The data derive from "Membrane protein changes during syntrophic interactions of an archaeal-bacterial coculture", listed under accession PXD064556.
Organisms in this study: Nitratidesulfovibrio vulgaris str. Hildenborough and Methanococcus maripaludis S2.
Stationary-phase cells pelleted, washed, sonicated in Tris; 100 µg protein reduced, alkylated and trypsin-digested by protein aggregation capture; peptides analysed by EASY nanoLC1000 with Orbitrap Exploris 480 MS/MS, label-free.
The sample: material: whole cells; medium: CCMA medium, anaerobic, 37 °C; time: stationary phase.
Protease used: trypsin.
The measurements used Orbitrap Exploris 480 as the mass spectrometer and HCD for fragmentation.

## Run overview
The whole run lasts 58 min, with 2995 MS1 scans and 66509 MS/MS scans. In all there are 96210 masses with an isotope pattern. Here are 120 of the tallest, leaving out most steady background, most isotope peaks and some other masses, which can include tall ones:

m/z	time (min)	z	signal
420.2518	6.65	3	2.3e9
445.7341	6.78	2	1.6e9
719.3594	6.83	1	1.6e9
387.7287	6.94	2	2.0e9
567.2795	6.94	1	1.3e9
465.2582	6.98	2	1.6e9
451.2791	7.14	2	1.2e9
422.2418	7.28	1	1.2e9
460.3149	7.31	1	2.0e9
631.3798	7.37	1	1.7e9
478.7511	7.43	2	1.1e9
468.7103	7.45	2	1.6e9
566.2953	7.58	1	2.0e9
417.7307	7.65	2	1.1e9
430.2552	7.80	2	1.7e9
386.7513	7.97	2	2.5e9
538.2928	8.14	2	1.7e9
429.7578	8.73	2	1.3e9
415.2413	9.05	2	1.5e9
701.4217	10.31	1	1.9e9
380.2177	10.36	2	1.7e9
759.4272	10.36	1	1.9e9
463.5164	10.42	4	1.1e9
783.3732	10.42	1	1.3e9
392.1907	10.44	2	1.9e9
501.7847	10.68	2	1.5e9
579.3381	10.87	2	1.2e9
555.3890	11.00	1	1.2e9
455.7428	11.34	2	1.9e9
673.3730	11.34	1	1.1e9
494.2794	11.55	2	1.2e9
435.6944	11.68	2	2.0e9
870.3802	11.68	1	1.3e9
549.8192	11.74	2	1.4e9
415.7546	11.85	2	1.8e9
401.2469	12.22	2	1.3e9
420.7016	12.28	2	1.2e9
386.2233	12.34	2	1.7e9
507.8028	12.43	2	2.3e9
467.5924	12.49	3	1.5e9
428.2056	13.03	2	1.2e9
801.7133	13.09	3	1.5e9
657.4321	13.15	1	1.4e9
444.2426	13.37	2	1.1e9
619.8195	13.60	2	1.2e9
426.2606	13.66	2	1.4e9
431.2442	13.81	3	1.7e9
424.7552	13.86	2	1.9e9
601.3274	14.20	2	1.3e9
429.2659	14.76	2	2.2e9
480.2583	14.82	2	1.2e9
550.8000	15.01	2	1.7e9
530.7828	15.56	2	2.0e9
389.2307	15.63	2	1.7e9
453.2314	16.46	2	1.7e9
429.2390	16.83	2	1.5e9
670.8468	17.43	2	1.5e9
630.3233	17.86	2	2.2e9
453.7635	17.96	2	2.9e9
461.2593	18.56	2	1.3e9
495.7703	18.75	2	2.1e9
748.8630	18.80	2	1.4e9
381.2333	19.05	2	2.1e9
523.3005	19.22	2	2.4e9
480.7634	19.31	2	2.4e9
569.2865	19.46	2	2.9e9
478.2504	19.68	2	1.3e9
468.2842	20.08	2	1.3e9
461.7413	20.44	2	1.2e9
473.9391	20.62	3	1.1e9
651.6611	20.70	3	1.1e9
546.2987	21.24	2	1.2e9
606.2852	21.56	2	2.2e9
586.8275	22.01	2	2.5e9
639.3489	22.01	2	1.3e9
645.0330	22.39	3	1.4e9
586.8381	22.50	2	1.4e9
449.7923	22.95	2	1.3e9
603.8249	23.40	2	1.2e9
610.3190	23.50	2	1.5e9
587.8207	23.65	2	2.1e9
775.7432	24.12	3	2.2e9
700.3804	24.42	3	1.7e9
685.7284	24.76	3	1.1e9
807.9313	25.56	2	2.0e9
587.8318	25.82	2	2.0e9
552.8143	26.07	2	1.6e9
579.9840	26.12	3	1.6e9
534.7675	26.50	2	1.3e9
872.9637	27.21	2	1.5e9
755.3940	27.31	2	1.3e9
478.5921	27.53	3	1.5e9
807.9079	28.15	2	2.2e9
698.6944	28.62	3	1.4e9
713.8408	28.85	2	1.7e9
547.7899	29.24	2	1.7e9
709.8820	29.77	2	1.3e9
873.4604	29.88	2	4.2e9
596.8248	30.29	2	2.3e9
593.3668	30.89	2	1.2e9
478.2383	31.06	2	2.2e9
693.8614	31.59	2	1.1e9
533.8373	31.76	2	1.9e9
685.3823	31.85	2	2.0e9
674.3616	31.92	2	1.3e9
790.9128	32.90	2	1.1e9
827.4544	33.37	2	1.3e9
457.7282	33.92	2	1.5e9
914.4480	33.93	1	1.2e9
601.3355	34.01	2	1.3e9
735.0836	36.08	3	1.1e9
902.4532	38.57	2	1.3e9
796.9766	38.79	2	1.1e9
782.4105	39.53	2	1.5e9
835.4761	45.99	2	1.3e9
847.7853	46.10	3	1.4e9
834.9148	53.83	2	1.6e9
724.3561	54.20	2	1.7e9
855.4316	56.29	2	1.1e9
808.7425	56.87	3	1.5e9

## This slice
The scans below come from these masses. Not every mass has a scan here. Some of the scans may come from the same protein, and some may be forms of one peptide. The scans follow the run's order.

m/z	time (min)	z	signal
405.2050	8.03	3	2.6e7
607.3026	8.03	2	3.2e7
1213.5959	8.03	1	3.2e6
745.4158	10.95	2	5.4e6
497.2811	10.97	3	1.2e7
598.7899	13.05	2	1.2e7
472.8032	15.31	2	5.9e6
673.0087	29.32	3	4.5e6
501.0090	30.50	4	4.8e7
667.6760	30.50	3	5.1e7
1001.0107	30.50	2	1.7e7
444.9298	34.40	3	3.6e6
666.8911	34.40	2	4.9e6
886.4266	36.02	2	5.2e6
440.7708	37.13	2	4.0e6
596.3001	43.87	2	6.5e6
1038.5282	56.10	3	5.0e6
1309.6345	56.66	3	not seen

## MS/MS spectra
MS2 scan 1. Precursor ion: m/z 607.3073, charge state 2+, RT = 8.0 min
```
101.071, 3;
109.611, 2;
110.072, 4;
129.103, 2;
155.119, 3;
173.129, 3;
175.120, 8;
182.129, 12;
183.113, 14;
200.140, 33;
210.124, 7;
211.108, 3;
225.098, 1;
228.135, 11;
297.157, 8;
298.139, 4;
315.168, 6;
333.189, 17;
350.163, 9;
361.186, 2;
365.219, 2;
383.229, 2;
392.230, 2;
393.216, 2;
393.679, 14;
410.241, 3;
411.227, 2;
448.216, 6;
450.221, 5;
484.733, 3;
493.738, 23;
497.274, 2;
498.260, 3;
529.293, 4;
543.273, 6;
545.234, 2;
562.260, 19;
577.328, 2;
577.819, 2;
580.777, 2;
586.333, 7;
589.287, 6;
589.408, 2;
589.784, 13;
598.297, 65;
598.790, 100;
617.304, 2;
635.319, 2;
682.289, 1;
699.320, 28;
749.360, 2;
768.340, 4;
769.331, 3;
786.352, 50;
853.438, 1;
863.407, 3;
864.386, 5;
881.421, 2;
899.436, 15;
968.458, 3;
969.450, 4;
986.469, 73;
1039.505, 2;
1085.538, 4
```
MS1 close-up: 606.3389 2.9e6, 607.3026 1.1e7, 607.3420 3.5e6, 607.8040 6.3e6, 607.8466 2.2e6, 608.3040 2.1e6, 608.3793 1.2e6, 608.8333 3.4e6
Ion assignments: y1 at 175.120 | y3 at 333.189 | y4 at 448.216 | y5 at 562.260 | y6 at 699.320 | y6 2+ at 350.163 | y7 at 786.352 | y7 2+ at 393.679 | y8 at 899.436 | y8 2+ at 450.221 | y9 at 986.469 | y9 2+ at 493.738 | y10 at 1085.538 | y10 2+ at 543.273 | b2 at 228.135 | b3 at 315.168 | b8 at 881.421 | y5-NH3 at 545.234 | y6-NH3 at 682.289 | y7-H2O at 768.340 | y7-NH3 at 769.331 | y9-NH3 at 969.450 | b2-H2O at 210.124 | b2-NH3 at 211.108 | b3-H2O at 297.157 | b3-NH3 at 298.139 | b4-H2O at 410.241 | b4-NH3 at 411.227 | b5-H2O at 497.274 | b5-NH3 at 498.260 | b6-NH3 at 635.319 | b7-NH3 at 749.360 | b8-H2O at 863.407 | b8-NH3 at 864.386 | a1 at 101.071 | a2 at 200.140 | p-H2O 2+ at 598.297 | p-NH3 2+ at 598.790 | int(SH) at 225.098 | imm(H) at 110.072
Call: QVSLSHNDSAR
Match probability: 90%
From: Phosphoribosylformylglycinamidine synthase I (purQ, Q72BL3, Nitratidesulfovibrio vulgaris)

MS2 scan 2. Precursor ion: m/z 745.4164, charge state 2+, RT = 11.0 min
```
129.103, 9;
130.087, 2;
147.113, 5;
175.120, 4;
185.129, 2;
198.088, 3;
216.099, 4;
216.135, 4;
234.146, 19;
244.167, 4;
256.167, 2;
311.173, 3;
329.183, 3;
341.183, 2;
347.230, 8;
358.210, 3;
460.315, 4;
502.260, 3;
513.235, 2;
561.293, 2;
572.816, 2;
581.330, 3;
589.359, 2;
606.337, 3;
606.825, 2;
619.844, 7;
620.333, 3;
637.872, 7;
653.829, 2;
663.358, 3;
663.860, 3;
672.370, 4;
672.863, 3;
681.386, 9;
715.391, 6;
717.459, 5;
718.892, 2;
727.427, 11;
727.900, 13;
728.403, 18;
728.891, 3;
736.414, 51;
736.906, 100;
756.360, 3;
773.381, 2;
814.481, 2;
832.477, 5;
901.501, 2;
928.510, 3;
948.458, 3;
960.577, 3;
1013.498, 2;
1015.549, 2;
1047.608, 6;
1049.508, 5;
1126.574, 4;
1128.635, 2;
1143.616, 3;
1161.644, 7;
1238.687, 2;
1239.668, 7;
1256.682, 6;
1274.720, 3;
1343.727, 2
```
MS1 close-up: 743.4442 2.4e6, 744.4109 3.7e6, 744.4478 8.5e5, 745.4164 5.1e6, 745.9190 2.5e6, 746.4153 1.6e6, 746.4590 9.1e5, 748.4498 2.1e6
Ion assignments: y1 at 147.113 | y2 at 234.146 | y3 at 347.230 | y4 at 460.315 | y5 at 589.359 | y6 at 717.459 | y7 at 832.477 | y8 at 960.577 | y9 at 1047.608 | y10 at 1161.644 | y10 2+ at 581.330 | y11 2+ at 637.872 | y12 2+ at 681.386 | b2 at 216.099 | b3 at 329.183 | b7 at 773.381 | b10 at 1143.616 | b11 at 1256.682 | b12 at 1343.727 | b12 2+ at 672.370 | y1-H2O at 129.103 | y1-NH3 at 130.087 | y2-H2O at 216.135 | y10-NH3 2+ at 572.816 | b2-H2O at 198.088 | b3-H2O at 311.173 | b5-NH3 at 513.235 | b7-NH3 at 756.360 | b9-NH3 at 1013.498 | b10-NH3 at 1126.574 | b11-H2O at 1238.687 | b11-NH3 at 1239.668 | b11-H2O 2+ at 619.844 | b11-NH3 2+ at 620.333 | b12-H2O 2+ at 663.358 | p-H2O 2+ at 736.414 | p-NH3 2+ at 736.906 | b12-H2O 2+ 13C at 663.860
Call: QSLNSKDKELLSK
Match probability: 99%
From: Tungsten containing formylmethanofruran dehydrogenase subunit C-related protein (MMP0070, Q6M147, Methanococcus maripaludis)

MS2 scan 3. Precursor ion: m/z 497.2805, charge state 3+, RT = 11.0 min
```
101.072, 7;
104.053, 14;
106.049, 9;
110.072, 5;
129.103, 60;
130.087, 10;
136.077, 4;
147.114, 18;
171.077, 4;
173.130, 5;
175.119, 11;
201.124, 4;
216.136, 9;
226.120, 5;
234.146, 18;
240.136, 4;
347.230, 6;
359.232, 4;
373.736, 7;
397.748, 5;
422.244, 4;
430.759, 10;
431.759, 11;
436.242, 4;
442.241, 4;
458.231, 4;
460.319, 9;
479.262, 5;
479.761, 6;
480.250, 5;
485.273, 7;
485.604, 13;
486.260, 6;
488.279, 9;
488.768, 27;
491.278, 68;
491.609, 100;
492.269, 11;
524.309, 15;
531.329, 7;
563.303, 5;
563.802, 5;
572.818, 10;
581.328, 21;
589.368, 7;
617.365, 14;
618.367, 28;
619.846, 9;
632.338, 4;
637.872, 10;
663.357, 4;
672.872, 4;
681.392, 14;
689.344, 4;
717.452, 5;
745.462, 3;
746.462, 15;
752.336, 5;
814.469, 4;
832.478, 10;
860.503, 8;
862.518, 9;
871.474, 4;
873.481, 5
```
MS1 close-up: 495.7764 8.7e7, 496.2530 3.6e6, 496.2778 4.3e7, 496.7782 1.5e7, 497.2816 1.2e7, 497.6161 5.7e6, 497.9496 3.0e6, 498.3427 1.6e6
Same neutral mass as scan 2, in a different charge state and at about the same time. Shared peaks include scan 2's y2, y3, y4, y6, y7, y10 2+, y11 2+ and y12 2+.
Ion assignments: y1 at 147.114 | y2 at 234.146 | y3 at 347.230 | y4 at 460.319 | y6 at 717.452 | y6 2+ at 359.232 | y7 at 832.478 | y9 2+ at 524.309 | y10 2+ at 581.328 | y11 2+ at 637.872 | y12 2+ at 681.392 | y1-H2O at 129.103 | y1-NH3 at 130.087 | y2-H2O at 216.136 | y7-H2O at 814.469 | y10-NH3 2+ at 572.818 | y12-NH3 2+ at 672.872 | b8-H2O 2+ at 442.241 | b10-H2O 2+ at 563.303 | b10-NH3 2+ at 563.802 | b11-H2O 2+ at 619.846 | b12-H2O 2+ at 663.357 | a1 at 101.072 | p-H2O 3+ at 491.278 | p-NH3 3+ at 491.609 | int(SL-CO) at 173.130 | int(SL) at 201.124 | int(DKEL) at 486.260
Call: QSLNSKDKELLSK
Match probability: 99%
From: Tungsten containing formylmethanofruran dehydrogenase subunit C-related protein (MMP0070, Q6M147, Methanococcus maripaludis)

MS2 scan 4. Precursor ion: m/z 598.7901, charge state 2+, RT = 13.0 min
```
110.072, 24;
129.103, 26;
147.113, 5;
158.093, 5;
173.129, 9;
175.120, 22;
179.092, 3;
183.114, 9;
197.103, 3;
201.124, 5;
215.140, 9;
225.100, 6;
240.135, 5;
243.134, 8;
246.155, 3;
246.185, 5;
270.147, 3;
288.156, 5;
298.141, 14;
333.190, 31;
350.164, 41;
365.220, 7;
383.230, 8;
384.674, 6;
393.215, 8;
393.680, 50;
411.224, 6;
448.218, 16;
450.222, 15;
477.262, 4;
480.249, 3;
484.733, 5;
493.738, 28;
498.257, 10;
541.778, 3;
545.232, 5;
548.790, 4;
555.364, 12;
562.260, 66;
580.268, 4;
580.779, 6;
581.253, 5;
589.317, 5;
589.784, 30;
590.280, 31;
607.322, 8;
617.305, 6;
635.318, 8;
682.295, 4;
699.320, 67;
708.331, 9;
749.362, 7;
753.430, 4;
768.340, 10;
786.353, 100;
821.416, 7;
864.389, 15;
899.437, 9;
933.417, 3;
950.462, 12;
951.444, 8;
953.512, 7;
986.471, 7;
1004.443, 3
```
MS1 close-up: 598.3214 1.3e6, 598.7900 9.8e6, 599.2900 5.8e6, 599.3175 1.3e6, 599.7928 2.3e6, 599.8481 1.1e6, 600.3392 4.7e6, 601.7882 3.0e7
Compared with scan 1, this peptide measures about 17.03 Da lighter. Recurring here: scan 1's y6, y6 2+, y7, y7 2+, y8, y8 2+, y9 and y9 2+. Shifted by that mass: that scan's b3 to 298.141, b8 to 864.389.
Ion assignments: y1 at 175.120 | y2 at 246.155 | y3 at 333.190 | y4 at 448.218 | y5 at 562.260 | y6 at 699.320 | y6 2+ at 350.164 | y7 at 786.353 | y7 2+ at 393.680 | y8 at 899.437 | y8 2+ at 450.222 | y9 at 986.471 | y9 2+ at 493.738 | b3 at 298.141 | b4 at 411.224 | b5 at 498.257 | b6 at 635.318 | b7 at 749.362 | b8 at 864.389 | y1-NH3 at 158.093 | y5-NH3 at 545.232 | y6-NH3 at 682.295 | y7-H2O at 768.340 | y7-H2O 2+ at 384.674 | y9-H2O 2+ at 484.733 | b4-H2O at 393.215 | b5-H2O at 480.249 | b6-H2O at 617.305 | b9-H2O at 933.417 | b10-H2O at 1004.443 | a2 at 183.114 | a3 at 270.147 | a4 at 383.230 | a6 at 607.322 | p-H2O 2+ at 589.784 | p-NH3 2+ at 590.280 | int(SL-CO) at 173.129 | int(SH-CO) at 197.103 | int(SL) at 201.124 | int(SH) at 225.100 | int(SLS) at 288.156 | imm(H) at 110.072
Call: (pyro)-QVSLSHNDSAR
Match probability: 99%
From: Phosphoribosylformylglycinamidine synthase I (purQ, Q72BL3, Nitratidesulfovibrio vulgaris)

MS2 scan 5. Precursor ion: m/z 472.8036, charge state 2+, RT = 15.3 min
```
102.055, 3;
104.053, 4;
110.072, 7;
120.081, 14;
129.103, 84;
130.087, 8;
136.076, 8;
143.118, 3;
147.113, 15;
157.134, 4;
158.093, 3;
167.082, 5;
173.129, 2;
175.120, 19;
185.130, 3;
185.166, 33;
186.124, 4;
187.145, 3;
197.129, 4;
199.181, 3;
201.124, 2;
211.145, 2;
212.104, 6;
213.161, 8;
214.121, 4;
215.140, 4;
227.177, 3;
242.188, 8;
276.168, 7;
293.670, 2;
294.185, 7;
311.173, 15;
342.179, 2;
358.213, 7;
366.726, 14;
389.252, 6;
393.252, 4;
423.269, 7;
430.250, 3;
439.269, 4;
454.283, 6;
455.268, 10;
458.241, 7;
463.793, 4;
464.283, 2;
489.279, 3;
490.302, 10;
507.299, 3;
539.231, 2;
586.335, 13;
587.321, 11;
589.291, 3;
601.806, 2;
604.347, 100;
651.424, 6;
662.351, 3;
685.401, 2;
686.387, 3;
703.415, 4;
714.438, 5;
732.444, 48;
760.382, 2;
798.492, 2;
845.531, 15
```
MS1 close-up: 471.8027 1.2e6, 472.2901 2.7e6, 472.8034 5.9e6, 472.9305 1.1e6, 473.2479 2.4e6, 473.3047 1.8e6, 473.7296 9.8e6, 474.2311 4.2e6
Ion assignments: y1 at 147.113 | y2 at 294.185 | y3 at 393.252 | y4 at 507.299 | y5 at 604.347 | y6 at 732.444 | y6 2+ at 366.726 | y7 at 845.531 | y7 2+ at 423.269 | b2 at 213.161 | b6 at 651.424 | b7 at 798.492 | y1-H2O at 129.103 | y1-NH3 at 130.087 | y5-NH3 at 587.321 | y6-NH3 2+ at 358.213 | b4-NH3 2+ at 211.145 | a2 at 185.166 | p-H2O 2+ at 463.793 | int(NV-CO) at 186.124 | int(PN) at 212.104 | int(NV) at 214.121 | int(LK) at 242.188 | int(PNV) at 311.173 | int(KPNV) at 439.269 | int(PNVF) at 458.241 | imm(F) at 120.081
Call: VLKPNVFK
Match probability: 75%
Other possibilities: VIKPNVFK (25%)
The I/L forms fit the peaks equally well.
From: Tungsten containing formylmethanofruran dehydrogenase subunit C-related protein (MMP0070, Q6M147, Methanococcus maripaludis)

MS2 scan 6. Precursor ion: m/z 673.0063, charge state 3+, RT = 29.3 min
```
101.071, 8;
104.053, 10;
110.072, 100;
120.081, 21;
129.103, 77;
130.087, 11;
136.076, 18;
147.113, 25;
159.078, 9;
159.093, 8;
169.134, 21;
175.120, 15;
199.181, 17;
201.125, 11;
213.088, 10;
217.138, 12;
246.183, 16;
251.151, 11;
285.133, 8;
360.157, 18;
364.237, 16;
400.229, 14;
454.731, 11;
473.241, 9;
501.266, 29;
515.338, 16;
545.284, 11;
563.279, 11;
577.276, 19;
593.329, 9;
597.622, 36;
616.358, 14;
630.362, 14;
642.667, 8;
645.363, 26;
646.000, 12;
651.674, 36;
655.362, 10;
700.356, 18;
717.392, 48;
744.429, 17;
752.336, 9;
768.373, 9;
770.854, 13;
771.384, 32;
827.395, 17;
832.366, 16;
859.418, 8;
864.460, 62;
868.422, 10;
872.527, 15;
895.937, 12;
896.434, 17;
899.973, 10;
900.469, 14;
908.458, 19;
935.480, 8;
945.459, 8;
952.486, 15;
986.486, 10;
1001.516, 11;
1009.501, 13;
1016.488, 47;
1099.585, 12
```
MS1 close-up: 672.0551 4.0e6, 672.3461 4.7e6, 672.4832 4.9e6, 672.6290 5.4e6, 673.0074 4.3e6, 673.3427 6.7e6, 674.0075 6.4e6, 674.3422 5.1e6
Ion assignments: y1 at 175.120 | y5 at 515.338 | y6 at 630.362 | y7 at 717.392 | y8 at 864.460 | y9 at 1001.516 | y9 2+ at 501.266 | y11 2+ at 593.329 | y13 2+ at 700.356 | y17 2+ at 899.973 | y18 2+ at 935.480 | b8 at 832.366 | b9 at 945.459 | b10 at 1016.488 | b11 2+ at 577.276 | b10-CH4SO at 952.486 | p-CH4SO 3+ at 651.674 | imm(M) at 104.053 | imm(H) at 110.072 | imm(F) at 120.081 | y17 2+ 13C at 900.469
Call: M(ox)AGADRVDIAHFSDLVAGR
Match probability: 99%
From: Phosphoribosylformylglycinamidine synthase I (purQ, Q72BL3, Nitratidesulfovibrio vulgaris)

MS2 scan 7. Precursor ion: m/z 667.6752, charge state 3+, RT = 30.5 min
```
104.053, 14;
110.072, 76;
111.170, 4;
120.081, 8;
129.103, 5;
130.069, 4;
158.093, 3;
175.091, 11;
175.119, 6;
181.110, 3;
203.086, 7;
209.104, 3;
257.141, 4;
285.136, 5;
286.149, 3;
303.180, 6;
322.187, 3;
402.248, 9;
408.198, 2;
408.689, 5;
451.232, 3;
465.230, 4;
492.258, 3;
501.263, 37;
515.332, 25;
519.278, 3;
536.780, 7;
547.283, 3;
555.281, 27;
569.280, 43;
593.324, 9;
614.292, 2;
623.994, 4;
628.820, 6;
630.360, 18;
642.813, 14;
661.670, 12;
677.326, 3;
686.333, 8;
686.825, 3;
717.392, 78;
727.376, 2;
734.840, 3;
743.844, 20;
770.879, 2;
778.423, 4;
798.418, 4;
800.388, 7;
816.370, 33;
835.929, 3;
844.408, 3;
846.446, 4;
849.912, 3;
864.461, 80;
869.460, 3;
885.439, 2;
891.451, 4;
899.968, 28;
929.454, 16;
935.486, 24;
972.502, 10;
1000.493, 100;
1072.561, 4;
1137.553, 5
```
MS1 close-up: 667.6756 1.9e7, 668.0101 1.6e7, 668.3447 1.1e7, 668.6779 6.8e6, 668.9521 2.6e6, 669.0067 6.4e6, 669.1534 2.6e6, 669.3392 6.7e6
Against scan 6, the neutral mass is about 15.99 Da lighter. Shared peaks include scan 6's y5, y6, y7, y8, y9 2+, y11 2+, y17 2+ and y18 2+. Shifted by that mass, divided by the ion's charge: that scan's b8 to 816.370, b9 to 929.454, b10 to 1000.493, b11 2+ to 569.280.
Ion assignments: y1 at 175.119 | y3 at 303.180 | y4 at 402.248 | y5 at 515.332 | y6 at 630.360 | y7 at 717.392 | y8 at 864.461 | y9 2+ at 501.263 | y10 at 1072.561 | y10 2+ at 536.780 | y11 2+ at 593.324 | y14 2+ at 778.423 | y17 2+ at 899.968 | y18 2+ at 935.486 | y18 3+ at 623.994 | b2 at 203.086 | b8 at 816.370 | b8 2+ at 408.689 | b9 at 929.454 | b9 2+ at 465.230 | b10 at 1000.493 | b11 at 1137.553 | b11 2+ at 569.280 | b12 2+ at 642.813 | b13 2+ at 686.333 | b14 2+ at 743.844 | b15 2+ at 800.388 | b17 2+ at 885.439 | y1-NH3 at 158.093 | y3-NH3 at 286.149 | y8-H2O at 846.446 | y9-H2O 2+ at 492.258 | y17-NH3 2+ at 891.451 | b13-H2O 2+ at 677.326 | b14-H2O 2+ at 734.840 | a2 at 175.091 | a10 at 972.502 | p-H2O 3+ at 661.670 | int(AH-CO) at 181.110 | int(AH) at 209.104 | int(HF-CO) at 257.141 | int(HF) at 285.136 | int(IAH) at 322.187 | imm(M) at 104.053 | imm(H) at 110.072 | imm(F) at 120.081
Call: MAGADRVDIAHFSDLVAGR
Match probability: 99%
From: Phosphoribosylformylglycinamidine synthase I (purQ, Q72BL3, Nitratidesulfovibrio vulgaris)

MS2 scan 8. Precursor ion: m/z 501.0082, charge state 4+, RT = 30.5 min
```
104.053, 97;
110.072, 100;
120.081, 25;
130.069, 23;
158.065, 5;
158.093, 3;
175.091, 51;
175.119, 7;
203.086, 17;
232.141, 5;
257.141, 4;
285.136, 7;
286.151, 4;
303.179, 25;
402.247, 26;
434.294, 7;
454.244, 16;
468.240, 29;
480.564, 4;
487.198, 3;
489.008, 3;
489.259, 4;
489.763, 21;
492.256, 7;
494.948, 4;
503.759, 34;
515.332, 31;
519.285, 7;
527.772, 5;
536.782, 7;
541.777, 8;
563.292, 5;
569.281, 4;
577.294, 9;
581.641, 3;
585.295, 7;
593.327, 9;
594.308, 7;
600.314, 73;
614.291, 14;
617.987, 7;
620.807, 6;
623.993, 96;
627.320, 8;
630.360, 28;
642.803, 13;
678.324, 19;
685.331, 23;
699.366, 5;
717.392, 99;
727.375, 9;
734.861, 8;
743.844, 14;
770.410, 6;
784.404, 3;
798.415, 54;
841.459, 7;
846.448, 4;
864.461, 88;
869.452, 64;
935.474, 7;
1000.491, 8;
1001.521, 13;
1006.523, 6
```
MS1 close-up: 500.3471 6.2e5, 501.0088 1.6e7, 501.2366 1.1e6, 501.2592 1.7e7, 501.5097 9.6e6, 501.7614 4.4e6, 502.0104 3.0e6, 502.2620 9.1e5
Same neutral mass as scan 7, at another charge and at about the same time. Shared peaks include scan 7's y4, y5, y6, y7, y8, y10 2+, y11 2+ and y18 3+.
Ion assignments: y1 at 175.119 | y2 at 232.141 | y3 at 303.179 | y4 at 402.247 | y5 at 515.332 | y6 at 630.360 | y7 at 717.392 | y8 at 864.461 | y9 at 1001.521 | y10 2+ at 536.782 | y11 2+ at 593.327 | y14 3+ at 519.285 | y17 3+ at 600.314 | y18 3+ at 623.993 | b2 at 203.086 | b10 at 1000.491 | b11 2+ at 569.281 | b14 2+ at 743.844 | y1-NH3 at 158.093 | y3-NH3 at 286.151 | y8-H2O at 846.448 | y9-H2O 2+ at 492.256 | y10-H2O 2+ at 527.772 | a2 at 175.091 | int(HF-CO) at 257.141 | int(HF) at 285.136 | int(HFSD) at 487.198 | imm(M) at 104.053 | imm(H) at 110.072 | imm(F) at 120.081
Call: MAGADRVDIAHFSDLVAGR
Match probability: 99%
From: Phosphoribosylformylglycinamidine synthase I (purQ, Q72BL3, Nitratidesulfovibrio vulgaris)

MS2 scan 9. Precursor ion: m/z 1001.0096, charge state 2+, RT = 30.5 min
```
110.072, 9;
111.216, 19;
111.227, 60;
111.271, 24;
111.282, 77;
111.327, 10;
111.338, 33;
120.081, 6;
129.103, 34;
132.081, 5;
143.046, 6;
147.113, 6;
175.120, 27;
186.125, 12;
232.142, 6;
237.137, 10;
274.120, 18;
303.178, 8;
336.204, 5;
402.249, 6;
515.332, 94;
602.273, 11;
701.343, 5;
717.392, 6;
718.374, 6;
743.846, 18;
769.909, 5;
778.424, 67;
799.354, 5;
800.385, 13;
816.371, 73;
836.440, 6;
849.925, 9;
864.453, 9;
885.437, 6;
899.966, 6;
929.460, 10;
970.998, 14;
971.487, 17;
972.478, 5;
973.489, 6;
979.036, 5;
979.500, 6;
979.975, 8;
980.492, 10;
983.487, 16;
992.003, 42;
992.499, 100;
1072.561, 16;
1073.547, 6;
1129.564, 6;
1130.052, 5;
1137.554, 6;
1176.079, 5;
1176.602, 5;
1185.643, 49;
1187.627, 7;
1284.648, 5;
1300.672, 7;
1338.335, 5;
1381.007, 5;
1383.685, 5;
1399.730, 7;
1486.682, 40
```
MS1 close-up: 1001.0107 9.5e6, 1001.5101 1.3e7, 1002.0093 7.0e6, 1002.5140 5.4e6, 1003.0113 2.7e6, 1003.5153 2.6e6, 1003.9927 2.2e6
The same neutral mass as scan 7, in a different charge state and at about the same time. Shared peaks include scan 7's y3, y4, y5, y7, y8, y10, y14 2+ and y17 2+.
Ion assignments: y1 at 175.120 | y2 at 232.142 | y3 at 303.178 | y4 at 402.249 | y5 at 515.332 | y7 at 717.392 | y8 at 864.453 | y10 at 1072.561 | y11 at 1185.643 | y12 at 1300.672 | y13 at 1399.730 | y14 2+ at 778.424 | y17 2+ at 899.966 | b6 at 602.273 | b7 at 701.343 | b8 at 816.371 | b9 at 929.460 | b11 at 1137.554 | b14 at 1486.682 | b14 2+ at 743.846 | b15 2+ at 800.385 | b16 2+ at 849.925 | b17 2+ at 885.437 | y14-NH3 2+ at 769.909 | p-H2O 2+ at 992.003 | p-NH3 2+ at 992.499 | imm(H) at 110.072 | imm(F) at 120.081
Call: MAGADRVDIAHFSDLVAGR
Match probability: 99%
From: Phosphoribosylformylglycinamidine synthase I (purQ, Q72BL3, Nitratidesulfovibrio vulgaris)

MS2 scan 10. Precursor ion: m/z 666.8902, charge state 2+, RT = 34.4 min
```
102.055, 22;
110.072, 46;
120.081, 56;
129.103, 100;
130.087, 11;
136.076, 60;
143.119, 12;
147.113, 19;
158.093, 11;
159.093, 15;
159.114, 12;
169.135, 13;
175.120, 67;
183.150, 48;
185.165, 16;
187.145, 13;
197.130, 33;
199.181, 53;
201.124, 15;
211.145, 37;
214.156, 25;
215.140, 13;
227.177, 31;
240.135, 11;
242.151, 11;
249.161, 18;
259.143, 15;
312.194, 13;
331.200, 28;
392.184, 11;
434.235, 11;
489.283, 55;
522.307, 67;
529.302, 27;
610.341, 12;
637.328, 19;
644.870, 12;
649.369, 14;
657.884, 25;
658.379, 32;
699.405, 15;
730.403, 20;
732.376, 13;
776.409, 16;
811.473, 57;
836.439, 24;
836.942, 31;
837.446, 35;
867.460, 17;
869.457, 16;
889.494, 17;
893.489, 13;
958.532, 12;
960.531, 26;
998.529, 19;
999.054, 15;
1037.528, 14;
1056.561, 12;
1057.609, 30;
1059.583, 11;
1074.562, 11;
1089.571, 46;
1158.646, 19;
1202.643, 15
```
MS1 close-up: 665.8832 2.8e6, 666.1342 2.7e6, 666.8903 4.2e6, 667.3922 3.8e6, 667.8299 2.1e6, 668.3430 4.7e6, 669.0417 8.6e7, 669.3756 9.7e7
Ion assignments: y1 at 175.120 | y4 at 522.307 | y5 at 637.328 | y8 2+ at 489.283 | y10 2+ at 610.341 | b2 at 227.177 | b7 at 811.473 | b8 at 958.532 | b9 at 1057.609 | b9 2+ at 529.302 | b10 at 1158.646 | y1-NH3 at 158.093 | y2-NH3 at 259.143 | y6-NH3 at 776.409 | y7-NH3 at 889.494 | y8-NH3 at 960.531 | y9-NH3 at 1089.571 | y10-NH3 at 1202.643 | a2 at 199.181 | p-H2O 2+ at 657.884 | p-NH3 2+ at 658.379 | int(VT) at 201.124 | imm(E) at 102.055 | imm(F) at 120.081
Call: LLEALRDFVTR
Match probability: 99%
From: Phosphoribosylformylglycinamidine synthase I (purQ, Q72BL3, Nitratidesulfovibrio vulgaris)

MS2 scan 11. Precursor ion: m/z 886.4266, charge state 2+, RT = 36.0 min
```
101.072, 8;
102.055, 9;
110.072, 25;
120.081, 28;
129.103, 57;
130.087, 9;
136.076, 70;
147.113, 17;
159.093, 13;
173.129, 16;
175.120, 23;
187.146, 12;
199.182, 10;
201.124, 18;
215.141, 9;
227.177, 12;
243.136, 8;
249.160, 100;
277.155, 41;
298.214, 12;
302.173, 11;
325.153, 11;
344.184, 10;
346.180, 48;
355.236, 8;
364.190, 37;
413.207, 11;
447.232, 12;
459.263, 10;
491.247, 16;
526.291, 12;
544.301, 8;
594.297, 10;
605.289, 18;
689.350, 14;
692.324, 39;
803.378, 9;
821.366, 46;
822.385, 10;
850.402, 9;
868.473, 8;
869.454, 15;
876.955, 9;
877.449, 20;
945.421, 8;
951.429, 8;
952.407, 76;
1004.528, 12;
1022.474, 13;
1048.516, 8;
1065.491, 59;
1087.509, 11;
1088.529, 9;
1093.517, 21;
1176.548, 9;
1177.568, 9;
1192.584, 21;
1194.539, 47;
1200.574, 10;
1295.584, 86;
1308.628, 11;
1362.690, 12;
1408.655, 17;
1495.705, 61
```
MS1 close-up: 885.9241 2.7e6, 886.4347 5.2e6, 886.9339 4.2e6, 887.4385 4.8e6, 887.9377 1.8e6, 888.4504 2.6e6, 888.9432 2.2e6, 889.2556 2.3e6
Ion assignments: y1 at 147.113 | y4 at 491.247 | y5 at 605.289 | y6 at 692.324 | y7 at 821.366 | y8 at 952.407 | y9 at 1065.491 | y10 at 1194.539 | y11 at 1295.584 | y12 at 1408.655 | y13 at 1495.705 | b2 at 277.155 | b3 at 364.190 | y1-H2O at 129.103 | y1-NH3 at 130.087 | b3-H2O at 346.180 | b4-H2O at 459.263 | b6-H2O at 689.350 | a2 at 249.160 | int(IS-CO) at 173.129 | int(IT-CO) at 187.146 | int(IS) at 201.124 | int(IT) at 215.141 | int(EL) at 243.136 | int(SIT) at 302.173 | int(ITE) at 344.184 | imm(Q) at 101.072 | imm(E) at 102.055 | imm(Y) at 136.076
Call: YISITELMESNSQEK
Match probability: 99%
From: Tungsten containing formylmethanofruran dehydrogenase subunit C-related protein (MMP0070, Q6M147, Methanococcus maripaludis)

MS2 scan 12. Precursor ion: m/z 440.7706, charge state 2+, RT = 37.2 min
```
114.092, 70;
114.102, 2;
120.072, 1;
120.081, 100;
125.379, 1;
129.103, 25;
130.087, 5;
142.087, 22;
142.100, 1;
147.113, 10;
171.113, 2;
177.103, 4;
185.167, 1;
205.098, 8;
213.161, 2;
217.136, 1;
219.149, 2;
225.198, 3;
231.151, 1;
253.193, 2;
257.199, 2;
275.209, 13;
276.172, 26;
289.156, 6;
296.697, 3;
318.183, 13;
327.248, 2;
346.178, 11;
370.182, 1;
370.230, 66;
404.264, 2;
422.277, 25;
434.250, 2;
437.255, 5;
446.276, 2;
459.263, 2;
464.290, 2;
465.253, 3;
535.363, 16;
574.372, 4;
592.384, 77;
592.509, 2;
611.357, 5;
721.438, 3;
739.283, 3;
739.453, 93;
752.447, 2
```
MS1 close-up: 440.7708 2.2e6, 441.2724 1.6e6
Ion assignments: y1 at 147.113 | y2 at 275.209 | y3 at 422.277 | y4 at 535.363 | y5 at 592.384 | y5 2+ at 296.697 | y6 at 739.453 | y6 2+ at 370.230 | b1 at 142.087 | b2 at 289.156 | b3 at 346.178 | b4 at 459.263 | y1-H2O at 129.103 | y1-NH3 at 130.087 | y2-H2O at 257.199 | y3-H2O at 404.264 | a1 at 114.092 | a3 at 318.183 | int(GI) at 171.113 | int(FG-CO) at 177.103 | int(FG) at 205.098 | int(FK) at 276.172 | int(GIFK) at 446.276 | int(FGIF) at 465.253 | imm(F) at 120.081
Call: (ac)-VFGIFKK
Match probability: 99%
From: Tungsten containing formylmethanofruran dehydrogenase subunit C-related protein (MMP0070, Q6M147, Methanococcus maripaludis)

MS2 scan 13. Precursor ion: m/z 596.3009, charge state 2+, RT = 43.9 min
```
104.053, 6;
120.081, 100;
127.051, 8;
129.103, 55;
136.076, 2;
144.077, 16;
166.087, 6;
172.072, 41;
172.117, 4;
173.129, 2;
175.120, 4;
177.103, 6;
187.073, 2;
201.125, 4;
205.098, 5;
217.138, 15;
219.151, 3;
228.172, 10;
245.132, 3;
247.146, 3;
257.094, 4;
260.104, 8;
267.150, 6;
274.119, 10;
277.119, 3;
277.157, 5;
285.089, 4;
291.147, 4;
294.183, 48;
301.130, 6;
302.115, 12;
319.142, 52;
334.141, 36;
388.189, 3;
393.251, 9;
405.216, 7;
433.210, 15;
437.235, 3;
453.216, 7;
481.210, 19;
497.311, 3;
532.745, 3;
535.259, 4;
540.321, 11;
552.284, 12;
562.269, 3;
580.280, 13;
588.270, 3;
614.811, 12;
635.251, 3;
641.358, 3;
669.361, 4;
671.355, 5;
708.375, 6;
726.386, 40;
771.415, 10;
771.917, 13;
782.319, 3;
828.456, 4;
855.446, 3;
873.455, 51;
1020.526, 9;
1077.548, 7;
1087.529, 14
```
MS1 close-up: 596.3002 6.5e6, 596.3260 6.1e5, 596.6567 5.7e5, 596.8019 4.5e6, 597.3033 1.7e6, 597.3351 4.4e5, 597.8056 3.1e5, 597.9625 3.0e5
Ion assignments: y1 at 166.087 | y2 at 294.183 | y3 at 393.251 | y4 at 540.321 | y5 at 669.361 | y6 at 726.386 | y7 at 873.455 | y7 2+ at 437.235 | y8 at 1020.526 | y9 at 1077.548 | b2 at 172.072 | b3 at 319.142 | y2-NH3 at 277.157 | y6-H2O at 708.375 | y7-H2O at 855.446 | b3-H2O at 301.130 | b3-NH3 at 302.115 | b6-NH3 at 635.251 | b7-NH3 at 782.319 | a2 at 144.077 | a3 at 291.147 | int(GF-CO) at 177.103 | int(GE) at 187.073 | int(GF) at 205.098 | int(FV-CO) at 219.151 | int(VK) at 228.172 | int(FV) at 247.146 | int(EF) at 277.119 | int(FGE) at 334.141 | int(GEFV) at 433.210 | int(FFGE) at 481.210 | imm(F) at 120.081
Call: NGFFGEFVKF
Match probability: 99%
From: Tungsten containing formylmethanofruran dehydrogenase subunit C-related protein (MMP0070, Q6M147, Methanococcus maripaludis)

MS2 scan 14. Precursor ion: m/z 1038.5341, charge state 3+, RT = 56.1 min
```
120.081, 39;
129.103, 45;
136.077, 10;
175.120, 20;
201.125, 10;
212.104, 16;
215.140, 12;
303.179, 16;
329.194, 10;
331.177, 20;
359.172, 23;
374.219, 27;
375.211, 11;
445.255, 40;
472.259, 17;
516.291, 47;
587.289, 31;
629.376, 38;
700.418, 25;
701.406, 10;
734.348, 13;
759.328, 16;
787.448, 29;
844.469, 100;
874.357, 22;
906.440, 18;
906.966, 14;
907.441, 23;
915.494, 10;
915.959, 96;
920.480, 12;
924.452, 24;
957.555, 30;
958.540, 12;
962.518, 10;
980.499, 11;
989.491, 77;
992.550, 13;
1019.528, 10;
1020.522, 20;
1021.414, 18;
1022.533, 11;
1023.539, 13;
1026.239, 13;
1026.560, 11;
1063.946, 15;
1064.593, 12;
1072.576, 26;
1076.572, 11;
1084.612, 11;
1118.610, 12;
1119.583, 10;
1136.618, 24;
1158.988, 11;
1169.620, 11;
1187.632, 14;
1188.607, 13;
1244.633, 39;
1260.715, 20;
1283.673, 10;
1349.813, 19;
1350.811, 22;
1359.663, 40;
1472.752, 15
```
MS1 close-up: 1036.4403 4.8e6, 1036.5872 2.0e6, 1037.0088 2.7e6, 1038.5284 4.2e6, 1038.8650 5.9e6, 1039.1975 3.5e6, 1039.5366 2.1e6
Ion assignments: y1 at 175.120 | y2 at 303.179 | y3 at 374.219 | y4 at 445.255 | y5 at 516.291 | y6 at 629.376 | y7 at 700.418 | y8 at 787.448 | y9 at 844.469 | y10 at 957.555 | y11 at 1072.576 | y13 at 1244.633 | y14 at 1359.663 | y15 at 1472.752 | y19 2+ at 915.959 | y20 2+ at 989.491 | b2 at 201.125 | b8 at 924.452 | b11 at 1283.673 | y19-NH3 2+ at 907.441 | b8-H2O at 906.440 | b9-H2O at 1019.528 | b10-NH3 at 1119.583 | int(PGG) at 212.104 | int(TL) at 215.140 | int(FPGG) at 359.172 | int(PGGFL) at 472.259 | int(PGGFLD) at 587.289 | imm(F) at 120.081 | imm(Y) at 136.077
Call: VTLADYNFLVFPGGFLDGDDLGSALAAAQR
Match probability: 99%
From: Phosphoribosylformylglycinamidine synthase I (purQ, Q72BL3, Nitratidesulfovibrio vulgaris)

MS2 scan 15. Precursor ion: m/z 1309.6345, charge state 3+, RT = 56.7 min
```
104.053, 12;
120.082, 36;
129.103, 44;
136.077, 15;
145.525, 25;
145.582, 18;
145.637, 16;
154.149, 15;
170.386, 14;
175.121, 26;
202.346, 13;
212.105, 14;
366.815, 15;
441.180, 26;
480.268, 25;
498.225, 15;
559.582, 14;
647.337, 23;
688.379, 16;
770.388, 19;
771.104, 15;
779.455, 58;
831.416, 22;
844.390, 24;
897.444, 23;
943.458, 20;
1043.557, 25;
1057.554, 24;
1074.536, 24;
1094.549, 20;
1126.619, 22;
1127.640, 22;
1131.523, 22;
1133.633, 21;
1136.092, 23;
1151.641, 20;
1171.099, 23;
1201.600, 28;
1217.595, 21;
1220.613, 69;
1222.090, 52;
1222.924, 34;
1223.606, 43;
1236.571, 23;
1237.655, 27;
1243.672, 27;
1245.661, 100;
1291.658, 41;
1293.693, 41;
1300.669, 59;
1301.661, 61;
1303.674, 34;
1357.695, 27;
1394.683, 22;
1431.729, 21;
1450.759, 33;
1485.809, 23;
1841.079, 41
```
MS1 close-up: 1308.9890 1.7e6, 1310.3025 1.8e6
Ion assignments: -
Call: none found

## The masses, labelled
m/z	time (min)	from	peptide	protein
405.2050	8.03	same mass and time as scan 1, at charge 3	QVSLSHNDSAR	purQ
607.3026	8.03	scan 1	QVSLSHNDSAR	purQ
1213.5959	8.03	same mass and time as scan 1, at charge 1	QVSLSHNDSAR	purQ
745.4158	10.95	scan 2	QSLNSKDKELLSK	Tungsten containing formylmethanofruran dehydrogenase subunit C-related protein (Q6M147)
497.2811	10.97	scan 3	QSLNSKDKELLSK	Tungsten containing formylmethanofruran dehydrogenase subunit C-related protein (Q6M147)
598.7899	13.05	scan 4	(pyro)-QVSLSHNDSAR	purQ
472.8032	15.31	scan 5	VLKPNVFK (I or L uncertain)	Tungsten containing formylmethanofruran dehydrogenase subunit C-related protein (Q6M147)
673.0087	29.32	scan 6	M(ox)AGADRVDIAHFSDLVAGR	purQ
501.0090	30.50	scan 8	MAGADRVDIAHFSDLVAGR	purQ
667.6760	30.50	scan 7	MAGADRVDIAHFSDLVAGR	purQ
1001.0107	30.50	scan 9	MAGADRVDIAHFSDLVAGR	purQ
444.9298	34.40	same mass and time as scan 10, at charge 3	LLEALRDFVTR	purQ
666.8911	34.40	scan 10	LLEALRDFVTR	purQ
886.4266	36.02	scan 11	YISITELMESNSQEK	Tungsten containing formylmethanofruran dehydrogenase subunit C-related protein (Q6M147)
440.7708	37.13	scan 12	(ac)-VFGIFKK	Tungsten containing formylmethanofruran dehydrogenase subunit C-related protein (Q6M147)
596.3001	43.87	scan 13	NGFFGEFVKF	Tungsten containing formylmethanofruran dehydrogenase subunit C-related protein (Q6M147)
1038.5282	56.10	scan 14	VTLADYNFLVFPGGFLDGDDLGSALAAAQR	purQ
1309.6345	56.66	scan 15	unlabelled	-

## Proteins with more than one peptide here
- Scans 1, 4, 6, 7, 8, 9, 10 and 14: 4 peptides of Phosphoribosylformylglycinamidine synthase I (purQ, Q72BL3, Nitratidesulfovibrio vulgaris). These scans cover residues 26-74, 86-96 and 127-137 of its 269 residues.
- Scans 2, 3, 5, 11, 12 and 13: 5 peptides of Tungsten containing formylmethanofruran dehydrogenase subunit C-related protein (MMP0070, Q6M147, Methanococcus maripaludis). These scans cover residues 2-8, 153-175 and 290-312 of its 312 residues.